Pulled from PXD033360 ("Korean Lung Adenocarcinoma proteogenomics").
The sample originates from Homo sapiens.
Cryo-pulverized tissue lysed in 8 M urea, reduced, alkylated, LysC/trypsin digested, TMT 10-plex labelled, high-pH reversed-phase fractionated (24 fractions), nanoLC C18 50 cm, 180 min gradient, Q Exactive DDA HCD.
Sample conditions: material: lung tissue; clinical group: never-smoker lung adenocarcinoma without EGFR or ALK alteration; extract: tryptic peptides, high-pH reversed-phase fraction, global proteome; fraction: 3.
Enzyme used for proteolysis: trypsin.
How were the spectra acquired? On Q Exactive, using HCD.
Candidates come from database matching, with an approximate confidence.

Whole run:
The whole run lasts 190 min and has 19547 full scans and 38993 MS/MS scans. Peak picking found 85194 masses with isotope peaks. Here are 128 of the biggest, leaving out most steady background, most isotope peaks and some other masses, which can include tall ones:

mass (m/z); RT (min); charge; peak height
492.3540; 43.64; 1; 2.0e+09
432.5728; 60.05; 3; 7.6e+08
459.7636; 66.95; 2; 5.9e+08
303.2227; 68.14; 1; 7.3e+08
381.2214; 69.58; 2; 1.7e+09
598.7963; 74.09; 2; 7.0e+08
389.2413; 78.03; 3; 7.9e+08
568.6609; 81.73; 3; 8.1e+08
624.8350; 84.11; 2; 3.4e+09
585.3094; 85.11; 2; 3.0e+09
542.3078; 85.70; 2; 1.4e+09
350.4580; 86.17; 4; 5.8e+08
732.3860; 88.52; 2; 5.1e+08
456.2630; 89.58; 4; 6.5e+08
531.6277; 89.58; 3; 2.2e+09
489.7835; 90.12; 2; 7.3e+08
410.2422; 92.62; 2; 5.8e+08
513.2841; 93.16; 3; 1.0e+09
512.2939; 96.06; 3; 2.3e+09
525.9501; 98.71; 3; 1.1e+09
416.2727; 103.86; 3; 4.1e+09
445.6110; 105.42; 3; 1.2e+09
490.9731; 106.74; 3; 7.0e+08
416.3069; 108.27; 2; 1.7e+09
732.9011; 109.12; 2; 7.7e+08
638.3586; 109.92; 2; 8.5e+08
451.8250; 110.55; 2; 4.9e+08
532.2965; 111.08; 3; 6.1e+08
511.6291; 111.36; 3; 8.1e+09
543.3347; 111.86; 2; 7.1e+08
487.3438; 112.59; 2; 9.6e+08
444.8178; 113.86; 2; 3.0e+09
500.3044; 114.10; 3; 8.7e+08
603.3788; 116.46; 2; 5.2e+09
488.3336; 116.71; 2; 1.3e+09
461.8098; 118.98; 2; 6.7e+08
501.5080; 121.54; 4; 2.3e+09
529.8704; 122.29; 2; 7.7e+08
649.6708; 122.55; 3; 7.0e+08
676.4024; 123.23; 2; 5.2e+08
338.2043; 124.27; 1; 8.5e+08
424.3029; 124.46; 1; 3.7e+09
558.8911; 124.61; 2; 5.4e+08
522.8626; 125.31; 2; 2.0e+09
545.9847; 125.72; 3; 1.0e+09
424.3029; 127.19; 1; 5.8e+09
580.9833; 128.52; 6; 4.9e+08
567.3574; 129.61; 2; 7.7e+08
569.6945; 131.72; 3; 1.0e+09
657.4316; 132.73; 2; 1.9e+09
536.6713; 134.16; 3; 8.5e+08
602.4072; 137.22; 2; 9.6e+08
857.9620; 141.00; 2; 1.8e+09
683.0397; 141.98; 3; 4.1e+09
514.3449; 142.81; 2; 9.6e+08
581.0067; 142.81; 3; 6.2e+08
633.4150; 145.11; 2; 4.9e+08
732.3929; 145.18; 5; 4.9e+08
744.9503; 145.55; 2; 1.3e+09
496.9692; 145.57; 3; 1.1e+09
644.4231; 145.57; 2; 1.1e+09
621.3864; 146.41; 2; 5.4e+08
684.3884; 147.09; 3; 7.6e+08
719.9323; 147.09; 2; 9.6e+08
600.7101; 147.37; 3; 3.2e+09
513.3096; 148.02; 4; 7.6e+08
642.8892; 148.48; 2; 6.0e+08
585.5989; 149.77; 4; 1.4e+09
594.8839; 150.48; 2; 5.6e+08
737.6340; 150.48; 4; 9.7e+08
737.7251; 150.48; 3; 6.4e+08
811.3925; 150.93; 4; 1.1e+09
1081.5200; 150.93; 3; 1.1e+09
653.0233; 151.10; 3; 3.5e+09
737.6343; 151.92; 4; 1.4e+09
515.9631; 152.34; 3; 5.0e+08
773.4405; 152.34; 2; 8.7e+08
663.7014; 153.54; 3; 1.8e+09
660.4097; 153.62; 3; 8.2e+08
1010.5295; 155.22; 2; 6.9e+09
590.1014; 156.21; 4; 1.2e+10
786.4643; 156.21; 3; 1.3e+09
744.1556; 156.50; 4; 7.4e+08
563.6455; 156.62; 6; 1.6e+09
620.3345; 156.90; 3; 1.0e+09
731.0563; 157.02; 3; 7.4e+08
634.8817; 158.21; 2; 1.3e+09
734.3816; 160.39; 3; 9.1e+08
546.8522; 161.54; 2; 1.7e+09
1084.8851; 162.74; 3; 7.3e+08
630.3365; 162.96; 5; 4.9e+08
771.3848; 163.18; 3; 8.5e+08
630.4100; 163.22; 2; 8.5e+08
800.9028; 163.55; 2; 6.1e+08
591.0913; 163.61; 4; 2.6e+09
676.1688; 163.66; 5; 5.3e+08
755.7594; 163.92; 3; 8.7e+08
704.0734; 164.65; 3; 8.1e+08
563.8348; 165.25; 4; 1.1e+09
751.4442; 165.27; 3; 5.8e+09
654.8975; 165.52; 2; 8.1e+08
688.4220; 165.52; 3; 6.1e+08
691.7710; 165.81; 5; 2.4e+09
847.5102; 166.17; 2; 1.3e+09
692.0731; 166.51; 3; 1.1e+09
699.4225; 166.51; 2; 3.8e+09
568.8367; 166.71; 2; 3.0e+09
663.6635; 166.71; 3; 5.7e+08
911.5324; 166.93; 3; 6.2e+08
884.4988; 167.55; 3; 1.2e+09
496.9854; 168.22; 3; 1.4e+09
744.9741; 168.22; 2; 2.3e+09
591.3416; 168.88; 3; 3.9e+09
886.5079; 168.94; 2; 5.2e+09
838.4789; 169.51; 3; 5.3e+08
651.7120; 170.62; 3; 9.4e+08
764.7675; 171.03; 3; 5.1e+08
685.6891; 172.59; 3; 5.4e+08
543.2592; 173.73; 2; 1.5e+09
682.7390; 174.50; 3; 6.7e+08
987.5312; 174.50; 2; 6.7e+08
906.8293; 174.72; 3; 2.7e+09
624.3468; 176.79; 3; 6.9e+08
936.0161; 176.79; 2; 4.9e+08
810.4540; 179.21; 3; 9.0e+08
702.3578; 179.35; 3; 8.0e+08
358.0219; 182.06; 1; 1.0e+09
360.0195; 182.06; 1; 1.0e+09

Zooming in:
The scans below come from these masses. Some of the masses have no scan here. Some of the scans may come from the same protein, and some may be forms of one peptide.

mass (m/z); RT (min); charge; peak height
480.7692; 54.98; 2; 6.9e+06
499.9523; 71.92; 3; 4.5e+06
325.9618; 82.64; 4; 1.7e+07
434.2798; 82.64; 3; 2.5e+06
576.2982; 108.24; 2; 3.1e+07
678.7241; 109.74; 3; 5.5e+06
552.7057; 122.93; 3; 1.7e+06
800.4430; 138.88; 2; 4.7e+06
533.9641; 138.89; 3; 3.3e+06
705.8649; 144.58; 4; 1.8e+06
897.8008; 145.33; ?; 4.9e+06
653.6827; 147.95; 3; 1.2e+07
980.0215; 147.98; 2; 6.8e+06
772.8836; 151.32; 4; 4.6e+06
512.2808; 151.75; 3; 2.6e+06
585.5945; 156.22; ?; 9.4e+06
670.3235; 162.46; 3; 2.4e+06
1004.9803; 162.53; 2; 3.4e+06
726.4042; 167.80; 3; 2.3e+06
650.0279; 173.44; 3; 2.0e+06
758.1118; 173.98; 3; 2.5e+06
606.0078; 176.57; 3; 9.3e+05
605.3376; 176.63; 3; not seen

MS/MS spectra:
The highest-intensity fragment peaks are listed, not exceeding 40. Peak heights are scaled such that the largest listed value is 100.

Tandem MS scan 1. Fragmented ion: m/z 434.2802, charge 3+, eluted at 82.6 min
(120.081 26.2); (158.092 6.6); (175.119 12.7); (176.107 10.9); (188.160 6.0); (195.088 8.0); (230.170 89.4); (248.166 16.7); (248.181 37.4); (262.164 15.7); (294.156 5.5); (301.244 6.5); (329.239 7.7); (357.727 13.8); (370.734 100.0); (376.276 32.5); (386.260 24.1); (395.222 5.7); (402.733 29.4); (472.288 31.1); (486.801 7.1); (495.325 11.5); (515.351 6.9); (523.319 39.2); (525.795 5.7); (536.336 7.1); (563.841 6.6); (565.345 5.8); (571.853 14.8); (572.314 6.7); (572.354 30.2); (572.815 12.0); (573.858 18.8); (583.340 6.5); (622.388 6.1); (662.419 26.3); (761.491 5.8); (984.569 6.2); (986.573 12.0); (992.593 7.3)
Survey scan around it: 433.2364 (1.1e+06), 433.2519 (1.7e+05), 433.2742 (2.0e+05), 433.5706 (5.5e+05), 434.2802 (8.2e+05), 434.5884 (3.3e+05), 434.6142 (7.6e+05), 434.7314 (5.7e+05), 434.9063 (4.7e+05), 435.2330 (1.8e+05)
Best candidate: [TMT6plex]-VGHVFRK[TMT6plex], probability 98%
Matched peaks:
120.081: imm(F)
230.170: tag ion
262.164: b3²⁺
294.156: GHV internal
301.244: a1
329.239: b1
376.276: y1
386.260: b2
486.801: y6²⁺
495.325: a3
515.351: y2-NH3
523.319: b3
622.388: b4
662.419: y3-NH3
761.491: y4-NH3

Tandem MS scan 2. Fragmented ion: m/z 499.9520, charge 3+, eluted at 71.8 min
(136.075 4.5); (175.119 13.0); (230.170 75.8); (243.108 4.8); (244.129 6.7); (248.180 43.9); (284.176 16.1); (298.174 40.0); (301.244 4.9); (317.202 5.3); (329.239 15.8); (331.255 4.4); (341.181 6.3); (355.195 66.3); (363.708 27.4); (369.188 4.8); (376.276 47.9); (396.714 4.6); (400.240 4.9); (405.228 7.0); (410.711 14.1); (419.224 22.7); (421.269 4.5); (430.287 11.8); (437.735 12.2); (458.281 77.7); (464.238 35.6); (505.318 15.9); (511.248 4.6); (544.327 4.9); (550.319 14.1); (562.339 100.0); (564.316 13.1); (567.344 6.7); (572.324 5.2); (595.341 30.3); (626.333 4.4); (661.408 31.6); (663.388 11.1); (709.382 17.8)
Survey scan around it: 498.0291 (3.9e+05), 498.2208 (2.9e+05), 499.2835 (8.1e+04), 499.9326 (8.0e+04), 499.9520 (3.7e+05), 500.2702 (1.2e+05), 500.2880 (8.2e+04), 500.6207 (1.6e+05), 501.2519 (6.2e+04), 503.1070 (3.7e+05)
Best candidate: [TMT6plex]-VEHNQVGEK[TMT6plex], probability 99%
Matched peaks:
230.170: tag ion
243.108: NQ internal
298.174: b3²⁺
301.244: a1
329.239: b1
355.195: b4²⁺
376.276: y1
410.711: b5-NH3²⁺
419.224: b5²⁺
430.287: a2
458.281: b2
505.318: y2
544.327: y3-H2O
562.339: y3
567.344: a3
595.341: b3
661.408: y4
709.382: b4

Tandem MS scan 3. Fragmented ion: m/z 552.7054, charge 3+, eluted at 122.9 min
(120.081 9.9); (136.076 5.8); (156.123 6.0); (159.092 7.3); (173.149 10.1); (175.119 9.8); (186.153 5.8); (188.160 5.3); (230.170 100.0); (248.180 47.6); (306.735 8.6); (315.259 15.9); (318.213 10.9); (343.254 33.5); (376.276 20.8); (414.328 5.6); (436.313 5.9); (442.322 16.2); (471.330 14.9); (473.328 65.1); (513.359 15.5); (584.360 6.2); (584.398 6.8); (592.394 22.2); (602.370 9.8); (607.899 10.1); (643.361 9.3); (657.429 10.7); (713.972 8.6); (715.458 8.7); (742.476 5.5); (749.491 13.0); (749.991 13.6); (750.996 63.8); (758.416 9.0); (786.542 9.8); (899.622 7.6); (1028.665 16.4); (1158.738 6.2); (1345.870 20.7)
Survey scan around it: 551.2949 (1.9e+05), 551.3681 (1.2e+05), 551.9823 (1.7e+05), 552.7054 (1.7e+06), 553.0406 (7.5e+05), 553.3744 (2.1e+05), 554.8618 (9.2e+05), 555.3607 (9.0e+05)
Best candidate: [TMT6plex]-LVAAK[TMT6plex]LEPK[TMT6plex], probability 99%
Matched peaks:
230.170: tag ion
315.259: a1
343.254: b1
376.276: y1
414.328: a2
442.322: b2
471.330: b5²⁺
473.328: y2
513.359: b3
584.360: y3-H2O
584.398: b4
592.394: b7²⁺
602.370: y3
607.899: y7²⁺
657.429: y8²⁺
715.458: y4

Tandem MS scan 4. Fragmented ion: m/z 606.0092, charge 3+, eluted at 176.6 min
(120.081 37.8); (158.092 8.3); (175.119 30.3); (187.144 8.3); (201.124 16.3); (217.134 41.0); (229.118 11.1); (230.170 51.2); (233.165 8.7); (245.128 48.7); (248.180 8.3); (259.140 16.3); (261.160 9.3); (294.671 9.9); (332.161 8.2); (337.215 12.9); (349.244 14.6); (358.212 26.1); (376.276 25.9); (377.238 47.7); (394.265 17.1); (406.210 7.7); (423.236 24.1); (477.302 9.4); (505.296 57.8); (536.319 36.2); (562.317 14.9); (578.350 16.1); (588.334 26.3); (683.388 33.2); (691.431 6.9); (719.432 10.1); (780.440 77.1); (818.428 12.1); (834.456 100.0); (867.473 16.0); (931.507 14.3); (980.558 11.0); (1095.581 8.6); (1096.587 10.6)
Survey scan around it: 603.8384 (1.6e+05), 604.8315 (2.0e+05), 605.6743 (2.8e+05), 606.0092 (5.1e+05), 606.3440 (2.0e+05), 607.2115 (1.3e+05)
Best candidate: [TMT6plex]-FQTIDLSPFLFTR picked at isotope +2, probability 99%
Matched peaks:
120.081: imm(F)
158.092: y1-NH3
175.119: y1
201.124: LS internal
217.134: PF-CO internal
229.118: ID internal
230.170: tag ion
233.165: FL-CO internal
245.128: PF internal
259.140: y2-NH3
261.160: FL internal
332.161: SPF internal
349.244: a1
358.212: PFL internal
377.238: b1
406.210: y3-NH3
423.236: y3
477.302: a2
505.296: b2
536.319: y4
578.350: a3
588.334: b3-H2O
683.388: y5
691.431: a4
719.432: b4
780.440: y6
834.456: b5
867.473: y7
980.558: y8
1095.581: y9
1096.587: y9 isotope

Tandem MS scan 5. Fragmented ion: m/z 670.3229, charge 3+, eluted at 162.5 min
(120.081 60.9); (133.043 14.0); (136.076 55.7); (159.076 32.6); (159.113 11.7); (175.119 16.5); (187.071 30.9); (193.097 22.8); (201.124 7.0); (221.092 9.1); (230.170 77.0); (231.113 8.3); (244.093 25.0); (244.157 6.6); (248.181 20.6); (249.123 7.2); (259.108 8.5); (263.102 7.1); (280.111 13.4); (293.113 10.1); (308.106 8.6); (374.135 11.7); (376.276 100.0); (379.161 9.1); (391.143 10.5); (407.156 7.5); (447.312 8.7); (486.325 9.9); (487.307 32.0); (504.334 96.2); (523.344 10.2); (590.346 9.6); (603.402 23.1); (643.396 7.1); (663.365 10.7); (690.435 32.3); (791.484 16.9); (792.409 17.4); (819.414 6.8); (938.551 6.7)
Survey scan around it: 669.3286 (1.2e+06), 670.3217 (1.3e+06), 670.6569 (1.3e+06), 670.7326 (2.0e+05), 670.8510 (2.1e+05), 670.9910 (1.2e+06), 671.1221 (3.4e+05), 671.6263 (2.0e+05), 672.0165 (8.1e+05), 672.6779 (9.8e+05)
Best candidate: DAGYEFDIC[Carbamidomethyl]FTSVQK[TMT6plex], probability 99%
Matched peaks:
120.081: imm(F)
133.043: imm(C(cam))
136.076: imm(Y)
159.076: a2
187.071: b2
193.097: GY-CO internal
221.092: GY internal
230.170: tag ion
231.113: FT-H2O internal
244.093: b3
244.157: y2-NH3²⁺
249.123: FT internal
263.102: FD internal
280.111: C[Carbamidomethyl]F-CO internal
293.113: YE internal
308.106: C[Carbamidomethyl]F internal
376.276: y1
379.161: a4
407.156: b4
486.325: y2-H2O
487.307: y2-NH3
504.334: y2
603.402: y3
690.435: y4
791.484: y5
938.551: y6

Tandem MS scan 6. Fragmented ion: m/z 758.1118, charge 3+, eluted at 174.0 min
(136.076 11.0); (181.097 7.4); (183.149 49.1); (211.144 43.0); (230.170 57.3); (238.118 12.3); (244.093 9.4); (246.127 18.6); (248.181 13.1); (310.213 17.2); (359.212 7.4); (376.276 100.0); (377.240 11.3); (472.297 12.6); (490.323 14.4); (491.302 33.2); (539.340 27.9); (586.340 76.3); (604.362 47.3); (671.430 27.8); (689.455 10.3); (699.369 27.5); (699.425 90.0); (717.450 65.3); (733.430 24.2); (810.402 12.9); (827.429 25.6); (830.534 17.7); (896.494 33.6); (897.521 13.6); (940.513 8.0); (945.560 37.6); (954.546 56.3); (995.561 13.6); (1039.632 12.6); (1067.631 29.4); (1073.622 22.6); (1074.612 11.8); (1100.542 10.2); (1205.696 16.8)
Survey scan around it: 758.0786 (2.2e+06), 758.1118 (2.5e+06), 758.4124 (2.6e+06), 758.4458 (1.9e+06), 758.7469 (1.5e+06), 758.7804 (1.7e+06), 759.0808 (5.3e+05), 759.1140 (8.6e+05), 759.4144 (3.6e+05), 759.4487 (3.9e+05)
Best candidate: [TMT6plex]-ELNLPTGIPIVYELDK[TMT6plex], probability 99%
Matched peaks:
136.076: imm(Y)
183.149: LP-CO internal
211.144: LP internal
230.170: tag ion
310.213: PIV internal
359.212: b1
376.276: y1
472.297: b2
491.302: y2
586.340: b3
671.430: a4
699.425: b4
733.430: y4
896.494: y5
897.521: b6
954.546: b7
995.561: y6
1039.632: a8
1067.631: b8
1205.696: y8

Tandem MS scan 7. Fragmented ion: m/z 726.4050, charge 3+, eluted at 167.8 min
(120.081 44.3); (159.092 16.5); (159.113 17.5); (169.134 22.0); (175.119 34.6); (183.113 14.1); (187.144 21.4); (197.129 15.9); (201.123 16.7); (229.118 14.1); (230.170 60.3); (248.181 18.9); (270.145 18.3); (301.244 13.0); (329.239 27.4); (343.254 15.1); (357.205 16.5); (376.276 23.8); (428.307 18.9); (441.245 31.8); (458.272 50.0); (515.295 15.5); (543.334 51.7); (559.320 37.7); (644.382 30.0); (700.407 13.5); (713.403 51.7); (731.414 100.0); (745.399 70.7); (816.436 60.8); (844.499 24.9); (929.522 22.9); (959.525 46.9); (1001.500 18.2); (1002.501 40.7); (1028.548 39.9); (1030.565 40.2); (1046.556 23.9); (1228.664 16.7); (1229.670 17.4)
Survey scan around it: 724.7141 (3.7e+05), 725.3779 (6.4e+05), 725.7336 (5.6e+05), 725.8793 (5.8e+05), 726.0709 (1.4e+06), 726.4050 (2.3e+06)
Best candidate: [TMT6plex]-VVDTSIDSVTLAWTPVSR picked at isotope +2, probability 99%
Matched peaks:
159.092: imm(W)
169.134: PV-CO internal
175.119: y1
183.113: SI-H2O internal
197.129: PV internal
201.123: SI internal
229.118: ID internal
230.170: tag ion
301.244: a1
329.239: b1
428.307: b2
441.245: y4-NH3
458.272: y4
543.334: b3
559.320: y5
644.382: b4
713.403: b5-H2O
731.414: b5
745.399: y6
816.436: y7
844.499: b6
929.522: y8
959.525: b7
1028.548: b8-H2O
1030.565: y9
1046.556: b8
1228.664: b10-H2O
1229.670: b10-H2O isotope

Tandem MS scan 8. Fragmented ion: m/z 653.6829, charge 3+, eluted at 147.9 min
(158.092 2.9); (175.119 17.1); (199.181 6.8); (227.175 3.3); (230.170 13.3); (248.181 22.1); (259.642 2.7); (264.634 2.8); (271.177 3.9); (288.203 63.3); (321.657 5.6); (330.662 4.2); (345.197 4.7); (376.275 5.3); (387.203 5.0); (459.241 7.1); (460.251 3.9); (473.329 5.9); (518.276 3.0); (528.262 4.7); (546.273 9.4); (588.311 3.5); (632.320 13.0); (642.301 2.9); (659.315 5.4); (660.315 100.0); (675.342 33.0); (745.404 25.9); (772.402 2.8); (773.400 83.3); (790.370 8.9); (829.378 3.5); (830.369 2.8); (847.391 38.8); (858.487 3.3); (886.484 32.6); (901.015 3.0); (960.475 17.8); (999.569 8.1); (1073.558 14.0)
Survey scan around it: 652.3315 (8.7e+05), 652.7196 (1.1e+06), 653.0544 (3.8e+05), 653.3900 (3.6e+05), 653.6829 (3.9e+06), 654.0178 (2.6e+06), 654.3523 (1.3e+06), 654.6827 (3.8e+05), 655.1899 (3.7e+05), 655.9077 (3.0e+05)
Best candidate: [TMT6plex]-DNSNIILLGDSQGDLR, probability 99%
Matched peaks:
158.092: y1-NH3
175.119: y1
199.181: II-CO internal
227.175: II internal
230.170: tag ion
271.177: y2-NH3
288.203: y2
345.197: b1
459.241: b2
460.251: y4
518.276: a3
528.262: b3-H2O
546.273: b3
588.311: y5
632.320: a4
642.301: b4-H2O
660.315: b4
675.342: y6
745.404: a5
773.400: b5
790.370: y7
829.378: y8-H2O
830.369: y8-NH3
847.391: y8
858.487: a6
886.484: b6
960.475: y9
999.569: b7
1073.558: y10

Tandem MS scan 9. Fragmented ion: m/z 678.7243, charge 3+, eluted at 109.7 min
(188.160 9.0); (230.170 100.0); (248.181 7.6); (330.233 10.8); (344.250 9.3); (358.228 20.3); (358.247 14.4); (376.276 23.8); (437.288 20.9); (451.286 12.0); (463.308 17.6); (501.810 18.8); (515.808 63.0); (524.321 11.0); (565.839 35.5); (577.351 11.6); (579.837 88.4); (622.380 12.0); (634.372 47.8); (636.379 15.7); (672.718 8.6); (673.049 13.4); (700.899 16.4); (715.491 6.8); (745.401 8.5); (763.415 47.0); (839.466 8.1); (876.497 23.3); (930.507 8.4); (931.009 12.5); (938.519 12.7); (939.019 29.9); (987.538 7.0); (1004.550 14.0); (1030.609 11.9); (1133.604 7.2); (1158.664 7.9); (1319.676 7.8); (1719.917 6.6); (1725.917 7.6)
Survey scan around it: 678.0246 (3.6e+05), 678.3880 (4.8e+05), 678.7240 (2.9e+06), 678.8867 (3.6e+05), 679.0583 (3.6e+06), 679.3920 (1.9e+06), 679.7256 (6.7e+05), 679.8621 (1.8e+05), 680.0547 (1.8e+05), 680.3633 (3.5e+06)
Best candidate: [TMT6plex]-QK[TMT6plex]WEQIEGNSK[TMT6plex], probability 99%
Matched peaks:
230.170: tag ion
330.233: a1
358.228: b1
358.247: b2²⁺
376.276: y1
451.286: b3²⁺
463.308: y2
515.808: b4²⁺
577.351: y3
579.837: b5²⁺
634.372: y4
636.379: b6²⁺
672.718: p-H2O³⁺
673.049: p-NH3³⁺
700.899: b7²⁺
715.491: b2
745.401: y5-H2O
763.415: y5
876.497: y6
987.538: y7-NH3
1004.550: y7
1030.609: b4
1133.604: y8
1158.664: b5
1319.676: y9

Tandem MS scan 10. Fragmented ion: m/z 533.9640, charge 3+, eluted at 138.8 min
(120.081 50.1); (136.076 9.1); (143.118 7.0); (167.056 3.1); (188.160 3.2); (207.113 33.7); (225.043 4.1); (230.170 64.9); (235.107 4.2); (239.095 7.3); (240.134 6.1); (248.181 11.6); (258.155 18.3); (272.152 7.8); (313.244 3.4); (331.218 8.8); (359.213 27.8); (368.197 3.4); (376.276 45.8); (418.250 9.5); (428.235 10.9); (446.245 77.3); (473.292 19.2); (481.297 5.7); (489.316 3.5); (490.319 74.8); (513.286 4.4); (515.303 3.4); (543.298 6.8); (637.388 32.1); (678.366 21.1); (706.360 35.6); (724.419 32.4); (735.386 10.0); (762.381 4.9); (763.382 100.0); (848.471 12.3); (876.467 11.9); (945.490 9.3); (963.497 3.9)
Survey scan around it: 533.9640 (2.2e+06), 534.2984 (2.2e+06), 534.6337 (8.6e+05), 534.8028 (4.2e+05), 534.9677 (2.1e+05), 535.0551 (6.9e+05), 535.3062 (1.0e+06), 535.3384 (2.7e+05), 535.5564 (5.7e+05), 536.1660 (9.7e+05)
Best candidate: [TMT6plex]-ESPYGLSFNK[TMT6plex], probability 99%
Matched peaks:
120.081: imm(F)
136.076: imm(Y)
207.113: SF-CO internal
230.170: tag ion
235.107: SF internal
331.218: a1
359.213: b1
376.276: y1
418.250: a2
428.235: b2-H2O
446.245: b2
473.292: y2-NH3
490.319: y2
515.303: a3
543.298: b3
637.388: y3
678.366: a4
706.360: b4
724.419: y4
735.386: a5
763.382: b5
848.471: a6
876.467: b6
945.490: b7-H2O
963.497: b7

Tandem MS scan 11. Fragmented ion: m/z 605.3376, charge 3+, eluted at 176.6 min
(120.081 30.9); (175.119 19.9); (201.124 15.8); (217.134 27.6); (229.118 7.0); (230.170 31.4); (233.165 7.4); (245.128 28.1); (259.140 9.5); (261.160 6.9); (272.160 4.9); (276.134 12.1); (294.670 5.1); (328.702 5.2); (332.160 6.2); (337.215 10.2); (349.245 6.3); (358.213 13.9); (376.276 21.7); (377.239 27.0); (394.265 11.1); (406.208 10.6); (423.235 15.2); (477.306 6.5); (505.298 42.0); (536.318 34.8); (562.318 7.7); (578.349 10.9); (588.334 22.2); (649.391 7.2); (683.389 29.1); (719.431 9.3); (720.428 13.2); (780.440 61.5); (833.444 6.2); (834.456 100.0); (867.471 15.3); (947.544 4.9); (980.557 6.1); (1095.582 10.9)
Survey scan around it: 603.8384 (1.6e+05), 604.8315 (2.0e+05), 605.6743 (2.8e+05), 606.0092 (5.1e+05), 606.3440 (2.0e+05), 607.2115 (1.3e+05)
Best candidate: [TMT6plex]-FQTIDLSPFLFTR, probability 99%
Matched peaks:
120.081: imm(F)
175.119: y1
201.124: LS internal
217.134: PF-CO internal
229.118: ID internal
230.170: tag ion
233.165: FL-CO internal
245.128: PF internal
259.140: y2-NH3
261.160: FL internal
332.160: SPF internal
349.245: a1
358.213: PFL internal
377.239: b1
406.208: y3-NH3
423.235: y3
477.306: a2
505.298: b2
536.318: y4
578.349: a3
588.334: b3-H2O
683.389: y5
719.431: b4
780.440: y6
834.456: b5
867.471: y7
947.544: b6
980.557: y8
1095.582: y9

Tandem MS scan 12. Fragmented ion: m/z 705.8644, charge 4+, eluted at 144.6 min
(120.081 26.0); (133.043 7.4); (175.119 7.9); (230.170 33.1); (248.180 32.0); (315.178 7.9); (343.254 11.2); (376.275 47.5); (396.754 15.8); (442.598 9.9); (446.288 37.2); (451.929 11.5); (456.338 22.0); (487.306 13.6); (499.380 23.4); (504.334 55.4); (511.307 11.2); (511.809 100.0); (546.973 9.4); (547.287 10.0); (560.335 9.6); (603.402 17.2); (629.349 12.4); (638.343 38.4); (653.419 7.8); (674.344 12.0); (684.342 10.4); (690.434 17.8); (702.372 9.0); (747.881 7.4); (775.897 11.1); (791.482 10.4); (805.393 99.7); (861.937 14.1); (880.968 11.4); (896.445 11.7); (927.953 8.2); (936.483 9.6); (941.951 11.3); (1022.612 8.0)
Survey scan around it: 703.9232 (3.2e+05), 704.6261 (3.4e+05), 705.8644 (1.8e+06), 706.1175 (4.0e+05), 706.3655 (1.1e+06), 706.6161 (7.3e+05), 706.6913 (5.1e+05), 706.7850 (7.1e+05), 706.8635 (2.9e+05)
Relative to scan 5, this peptide measures about 811.48 Da heavier. Recurring here: that scan's y1, y2, y3, y4 and y5.
Best candidate: [TMT6plex]-GGQALRDAGYEFDIC[Carbamidomethyl]FTSVQK[TMT6plex], probability 99%
Matched peaks:
120.081: imm(F)
133.043: imm(C(cam))
230.170: tag ion
376.275: y1
487.306: y2-NH3
504.334: y2
603.402: y3
674.344: b11²⁺
690.434: y4
747.881: b12²⁺
791.482: y5
805.393: b13²⁺
861.937: b14²⁺
941.951: b15²⁺

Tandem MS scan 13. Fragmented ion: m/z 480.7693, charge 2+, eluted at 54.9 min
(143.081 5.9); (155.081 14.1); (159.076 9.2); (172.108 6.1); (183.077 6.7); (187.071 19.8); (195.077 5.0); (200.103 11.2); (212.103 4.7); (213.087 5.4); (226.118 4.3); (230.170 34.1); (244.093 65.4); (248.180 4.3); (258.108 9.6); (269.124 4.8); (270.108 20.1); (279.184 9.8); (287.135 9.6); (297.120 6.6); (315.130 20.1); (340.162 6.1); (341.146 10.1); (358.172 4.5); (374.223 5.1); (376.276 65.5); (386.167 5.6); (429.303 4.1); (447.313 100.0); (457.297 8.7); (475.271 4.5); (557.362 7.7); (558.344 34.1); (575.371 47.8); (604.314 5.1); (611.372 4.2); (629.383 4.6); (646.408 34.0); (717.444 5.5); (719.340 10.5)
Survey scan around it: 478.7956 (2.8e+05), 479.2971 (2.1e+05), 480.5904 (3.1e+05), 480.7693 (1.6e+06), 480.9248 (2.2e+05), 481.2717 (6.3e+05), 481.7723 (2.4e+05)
Best candidate: GADAAQAK[TMT6plex], probability 99%
Matched peaks:
143.081: AA internal
159.076: AD-CO internal
172.108: AQ-CO internal
187.071: AD internal
200.103: AQ internal
230.170: tag ion
244.093: b3
258.108: ADA internal
287.135: a4
297.120: b4-H2O
315.130: b4
358.172: a5
376.276: y1
386.167: b5
429.303: y2-H2O
447.313: y2
557.362: y3-H2O
558.344: y3-NH3
575.371: y3
629.383: y4-NH3
646.408: y4
717.444: y5

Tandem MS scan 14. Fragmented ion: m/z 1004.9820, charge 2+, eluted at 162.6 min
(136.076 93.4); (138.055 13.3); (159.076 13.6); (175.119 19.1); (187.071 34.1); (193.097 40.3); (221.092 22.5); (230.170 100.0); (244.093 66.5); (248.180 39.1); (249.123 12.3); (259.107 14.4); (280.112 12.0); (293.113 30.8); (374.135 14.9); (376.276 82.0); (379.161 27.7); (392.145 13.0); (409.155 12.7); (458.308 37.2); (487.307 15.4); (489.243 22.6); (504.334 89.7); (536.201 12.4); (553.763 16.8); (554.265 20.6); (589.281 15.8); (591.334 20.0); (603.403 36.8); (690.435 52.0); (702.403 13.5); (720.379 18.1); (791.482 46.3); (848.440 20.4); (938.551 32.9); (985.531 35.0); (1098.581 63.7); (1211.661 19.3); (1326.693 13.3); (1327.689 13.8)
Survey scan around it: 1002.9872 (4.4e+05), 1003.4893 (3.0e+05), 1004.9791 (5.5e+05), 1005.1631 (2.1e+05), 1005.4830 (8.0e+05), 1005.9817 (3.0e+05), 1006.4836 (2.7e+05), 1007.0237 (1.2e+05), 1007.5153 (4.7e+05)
The same neutral mass as scan 5, at another charge and at about the same time. Recurring here: scan 5's b2, b3, y1, y2, y3, y4, y5 and y6.
Best candidate: DAGYEFDIC[Carbamidomethyl]FTSVQK[TMT6plex], probability 99%
Matched peaks:
136.076: imm(Y)
159.076: a2
187.071: b2
193.097: GY-CO internal
221.092: GY internal
230.170: tag ion
244.093: b3
249.123: FT internal
293.113: YE internal
374.135: EFD-H2O internal
376.276: y1
392.145: EFD internal
409.155: C[Carbamidomethyl]FT internal
487.307: y2-NH3
504.334: y2
536.201: b5
603.403: y3
690.435: y4
791.482: y5
938.551: y6
1098.581: y7
1211.661: y8
1326.693: y9
1327.689: y9 isotope

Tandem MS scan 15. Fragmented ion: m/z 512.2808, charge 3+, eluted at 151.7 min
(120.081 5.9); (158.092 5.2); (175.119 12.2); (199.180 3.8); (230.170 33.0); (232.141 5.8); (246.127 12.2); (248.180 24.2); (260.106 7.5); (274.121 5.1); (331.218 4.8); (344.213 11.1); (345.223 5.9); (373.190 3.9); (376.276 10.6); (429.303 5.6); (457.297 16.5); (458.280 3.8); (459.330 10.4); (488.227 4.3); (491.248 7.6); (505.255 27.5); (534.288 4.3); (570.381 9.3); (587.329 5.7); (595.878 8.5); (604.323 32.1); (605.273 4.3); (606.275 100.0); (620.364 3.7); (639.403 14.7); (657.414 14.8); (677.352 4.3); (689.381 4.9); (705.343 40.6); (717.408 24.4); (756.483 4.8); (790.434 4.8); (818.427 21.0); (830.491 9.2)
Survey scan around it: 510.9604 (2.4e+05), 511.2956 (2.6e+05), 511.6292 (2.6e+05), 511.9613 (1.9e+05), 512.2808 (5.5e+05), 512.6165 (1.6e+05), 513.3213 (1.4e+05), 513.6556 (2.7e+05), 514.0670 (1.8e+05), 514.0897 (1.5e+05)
Best candidate: [TMT6plex]-TC[Carbamidomethyl]DVLLVC[Carbamidomethyl]IGR, probability 99%
Matched peaks:
158.092: y1-NH3
175.119: y1
230.170: tag ion
232.141: y2
246.127: C[Carbamidomethyl]I-CO internal
260.106: VC[Carbamidomethyl] internal
274.121: C[Carbamidomethyl]I internal
331.218: b1
345.223: y3
373.190: LVC[Carbamidomethyl] internal
488.227: y4-NH3
491.248: b2
505.255: y4
604.323: y5
606.275: b3
677.352: a4
705.343: b4
717.408: y6
790.434: a5
818.427: b5
830.491: y7

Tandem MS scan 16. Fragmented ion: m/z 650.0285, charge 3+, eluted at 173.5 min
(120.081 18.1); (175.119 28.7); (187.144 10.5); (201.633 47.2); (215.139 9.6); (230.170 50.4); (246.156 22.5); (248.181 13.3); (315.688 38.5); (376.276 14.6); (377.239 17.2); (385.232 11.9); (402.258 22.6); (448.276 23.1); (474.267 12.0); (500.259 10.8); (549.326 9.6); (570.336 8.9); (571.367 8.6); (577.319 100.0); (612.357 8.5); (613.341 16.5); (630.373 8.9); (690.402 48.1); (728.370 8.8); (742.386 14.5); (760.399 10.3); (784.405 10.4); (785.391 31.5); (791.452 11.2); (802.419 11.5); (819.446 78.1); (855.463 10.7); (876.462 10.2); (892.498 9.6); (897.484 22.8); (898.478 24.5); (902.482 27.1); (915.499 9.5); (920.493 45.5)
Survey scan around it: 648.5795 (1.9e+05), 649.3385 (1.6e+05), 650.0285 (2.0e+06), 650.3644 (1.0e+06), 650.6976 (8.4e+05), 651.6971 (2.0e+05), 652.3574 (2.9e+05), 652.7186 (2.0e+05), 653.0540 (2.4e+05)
Best candidate: [TMT6plex]-FAELETILGDIDRAR, probability 99%
Matched peaks:
120.081: imm(F)
175.119: y1
187.144: TI-CO internal
201.633: y3²⁺
215.139: TI internal
230.170: tag ion
246.156: y2
315.688: y5²⁺
377.239: b1
385.232: y3-NH3
402.258: y3
448.276: b2
500.259: y4-NH3
549.326: a3
577.319: b3
612.357: y5-H2O
613.341: y5-NH3
630.373: y5
690.402: b4
728.370: y6-NH3
742.386: y13-NH3²⁺
784.405: y7-H2O
785.391: y7-NH3
791.452: a5
802.419: y7
819.446: b5
892.498: a6
897.484: y8-H2O
898.478: y8-NH3
902.482: b6-H2O
915.499: y8
920.493: b6

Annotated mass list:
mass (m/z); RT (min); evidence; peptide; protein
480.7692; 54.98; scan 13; GADAAQAK[TMT6plex]; GALNT2
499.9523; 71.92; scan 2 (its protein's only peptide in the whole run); [TMT6plex]-VEHNQVGEK[TMT6plex]; TMPO (rests on one peptide)
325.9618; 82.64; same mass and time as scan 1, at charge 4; [TMT6plex]-VGHVFRK[TMT6plex]; GALNT2 (or a close relative)
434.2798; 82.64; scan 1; [TMT6plex]-VGHVFRK[TMT6plex]; GALNT2 (or a close relative)
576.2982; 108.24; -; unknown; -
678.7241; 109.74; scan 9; [TMT6plex]-QK[TMT6plex]WEQIEGNSK[TMT6plex]; GALNT2
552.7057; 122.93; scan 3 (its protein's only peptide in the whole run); [TMT6plex]-LVAAK[TMT6plex]LEPK[TMT6plex]; TM9SF2 (rests on one peptide)
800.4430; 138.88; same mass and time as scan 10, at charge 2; [TMT6plex]-ESPYGLSFNK[TMT6plex]; TJP1
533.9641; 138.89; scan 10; [TMT6plex]-ESPYGLSFNK[TMT6plex]; TJP1
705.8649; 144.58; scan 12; [TMT6plex]-GGQALRDAGYEFDIC[Carbamidomethyl]FTSVQK[TMT6plex]; PGAM1
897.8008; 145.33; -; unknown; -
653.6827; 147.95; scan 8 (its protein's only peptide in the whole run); [TMT6plex]-DNSNIILLGDSQGDLR; NT5C3A (rests on one peptide)
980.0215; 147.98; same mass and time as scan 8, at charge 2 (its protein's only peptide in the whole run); [TMT6plex]-DNSNIILLGDSQGDLR; NT5C3A (rests on one peptide)
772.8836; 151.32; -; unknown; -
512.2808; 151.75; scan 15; [TMT6plex]-TC[Carbamidomethyl]DVLLVC[Carbamidomethyl]IGR; DLD
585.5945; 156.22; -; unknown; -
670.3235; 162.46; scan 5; DAGYEFDIC[Carbamidomethyl]FTSVQK[TMT6plex]; PGAM1
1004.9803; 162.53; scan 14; DAGYEFDIC[Carbamidomethyl]FTSVQK[TMT6plex]; PGAM1
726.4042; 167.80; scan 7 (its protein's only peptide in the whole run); [TMT6plex]-VVDTSIDSVTLAWTPVSR picked at isotope +2; COL7A1 (rests on one peptide)
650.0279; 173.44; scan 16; [TMT6plex]-FAELETILGDIDRAR; CRNKL1
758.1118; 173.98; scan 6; [TMT6plex]-ELNLPTGIPIVYELDK[TMT6plex]; PGAM1 (or a close relative)
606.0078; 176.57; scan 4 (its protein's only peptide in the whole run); [TMT6plex]-FQTIDLSPFLFTR picked at isotope +2; FOXRED1 (rests on one peptide)
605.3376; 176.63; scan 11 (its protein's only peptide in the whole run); [TMT6plex]-FQTIDLSPFLFTR; FOXRED1 (rests on one peptide)

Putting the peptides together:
- Scans 1, 9 and 13: 3 peptides of Polypeptide N-acetylgalactosaminyltransferase 2 (GALNT2, Q10471). These scans cover residues 211-218, 357-363 and 520-530 of its 571 residues. 1 of the peptides could also come from a close relative.
- Scans 5, 6, 12 and 14: 3 peptides of Phosphoglycerate mutase 1 (PGAM1, P18669). These scans cover residues 41-61 and 207-222 of its 254 residues. 1 of the peptides could also come from a close relative.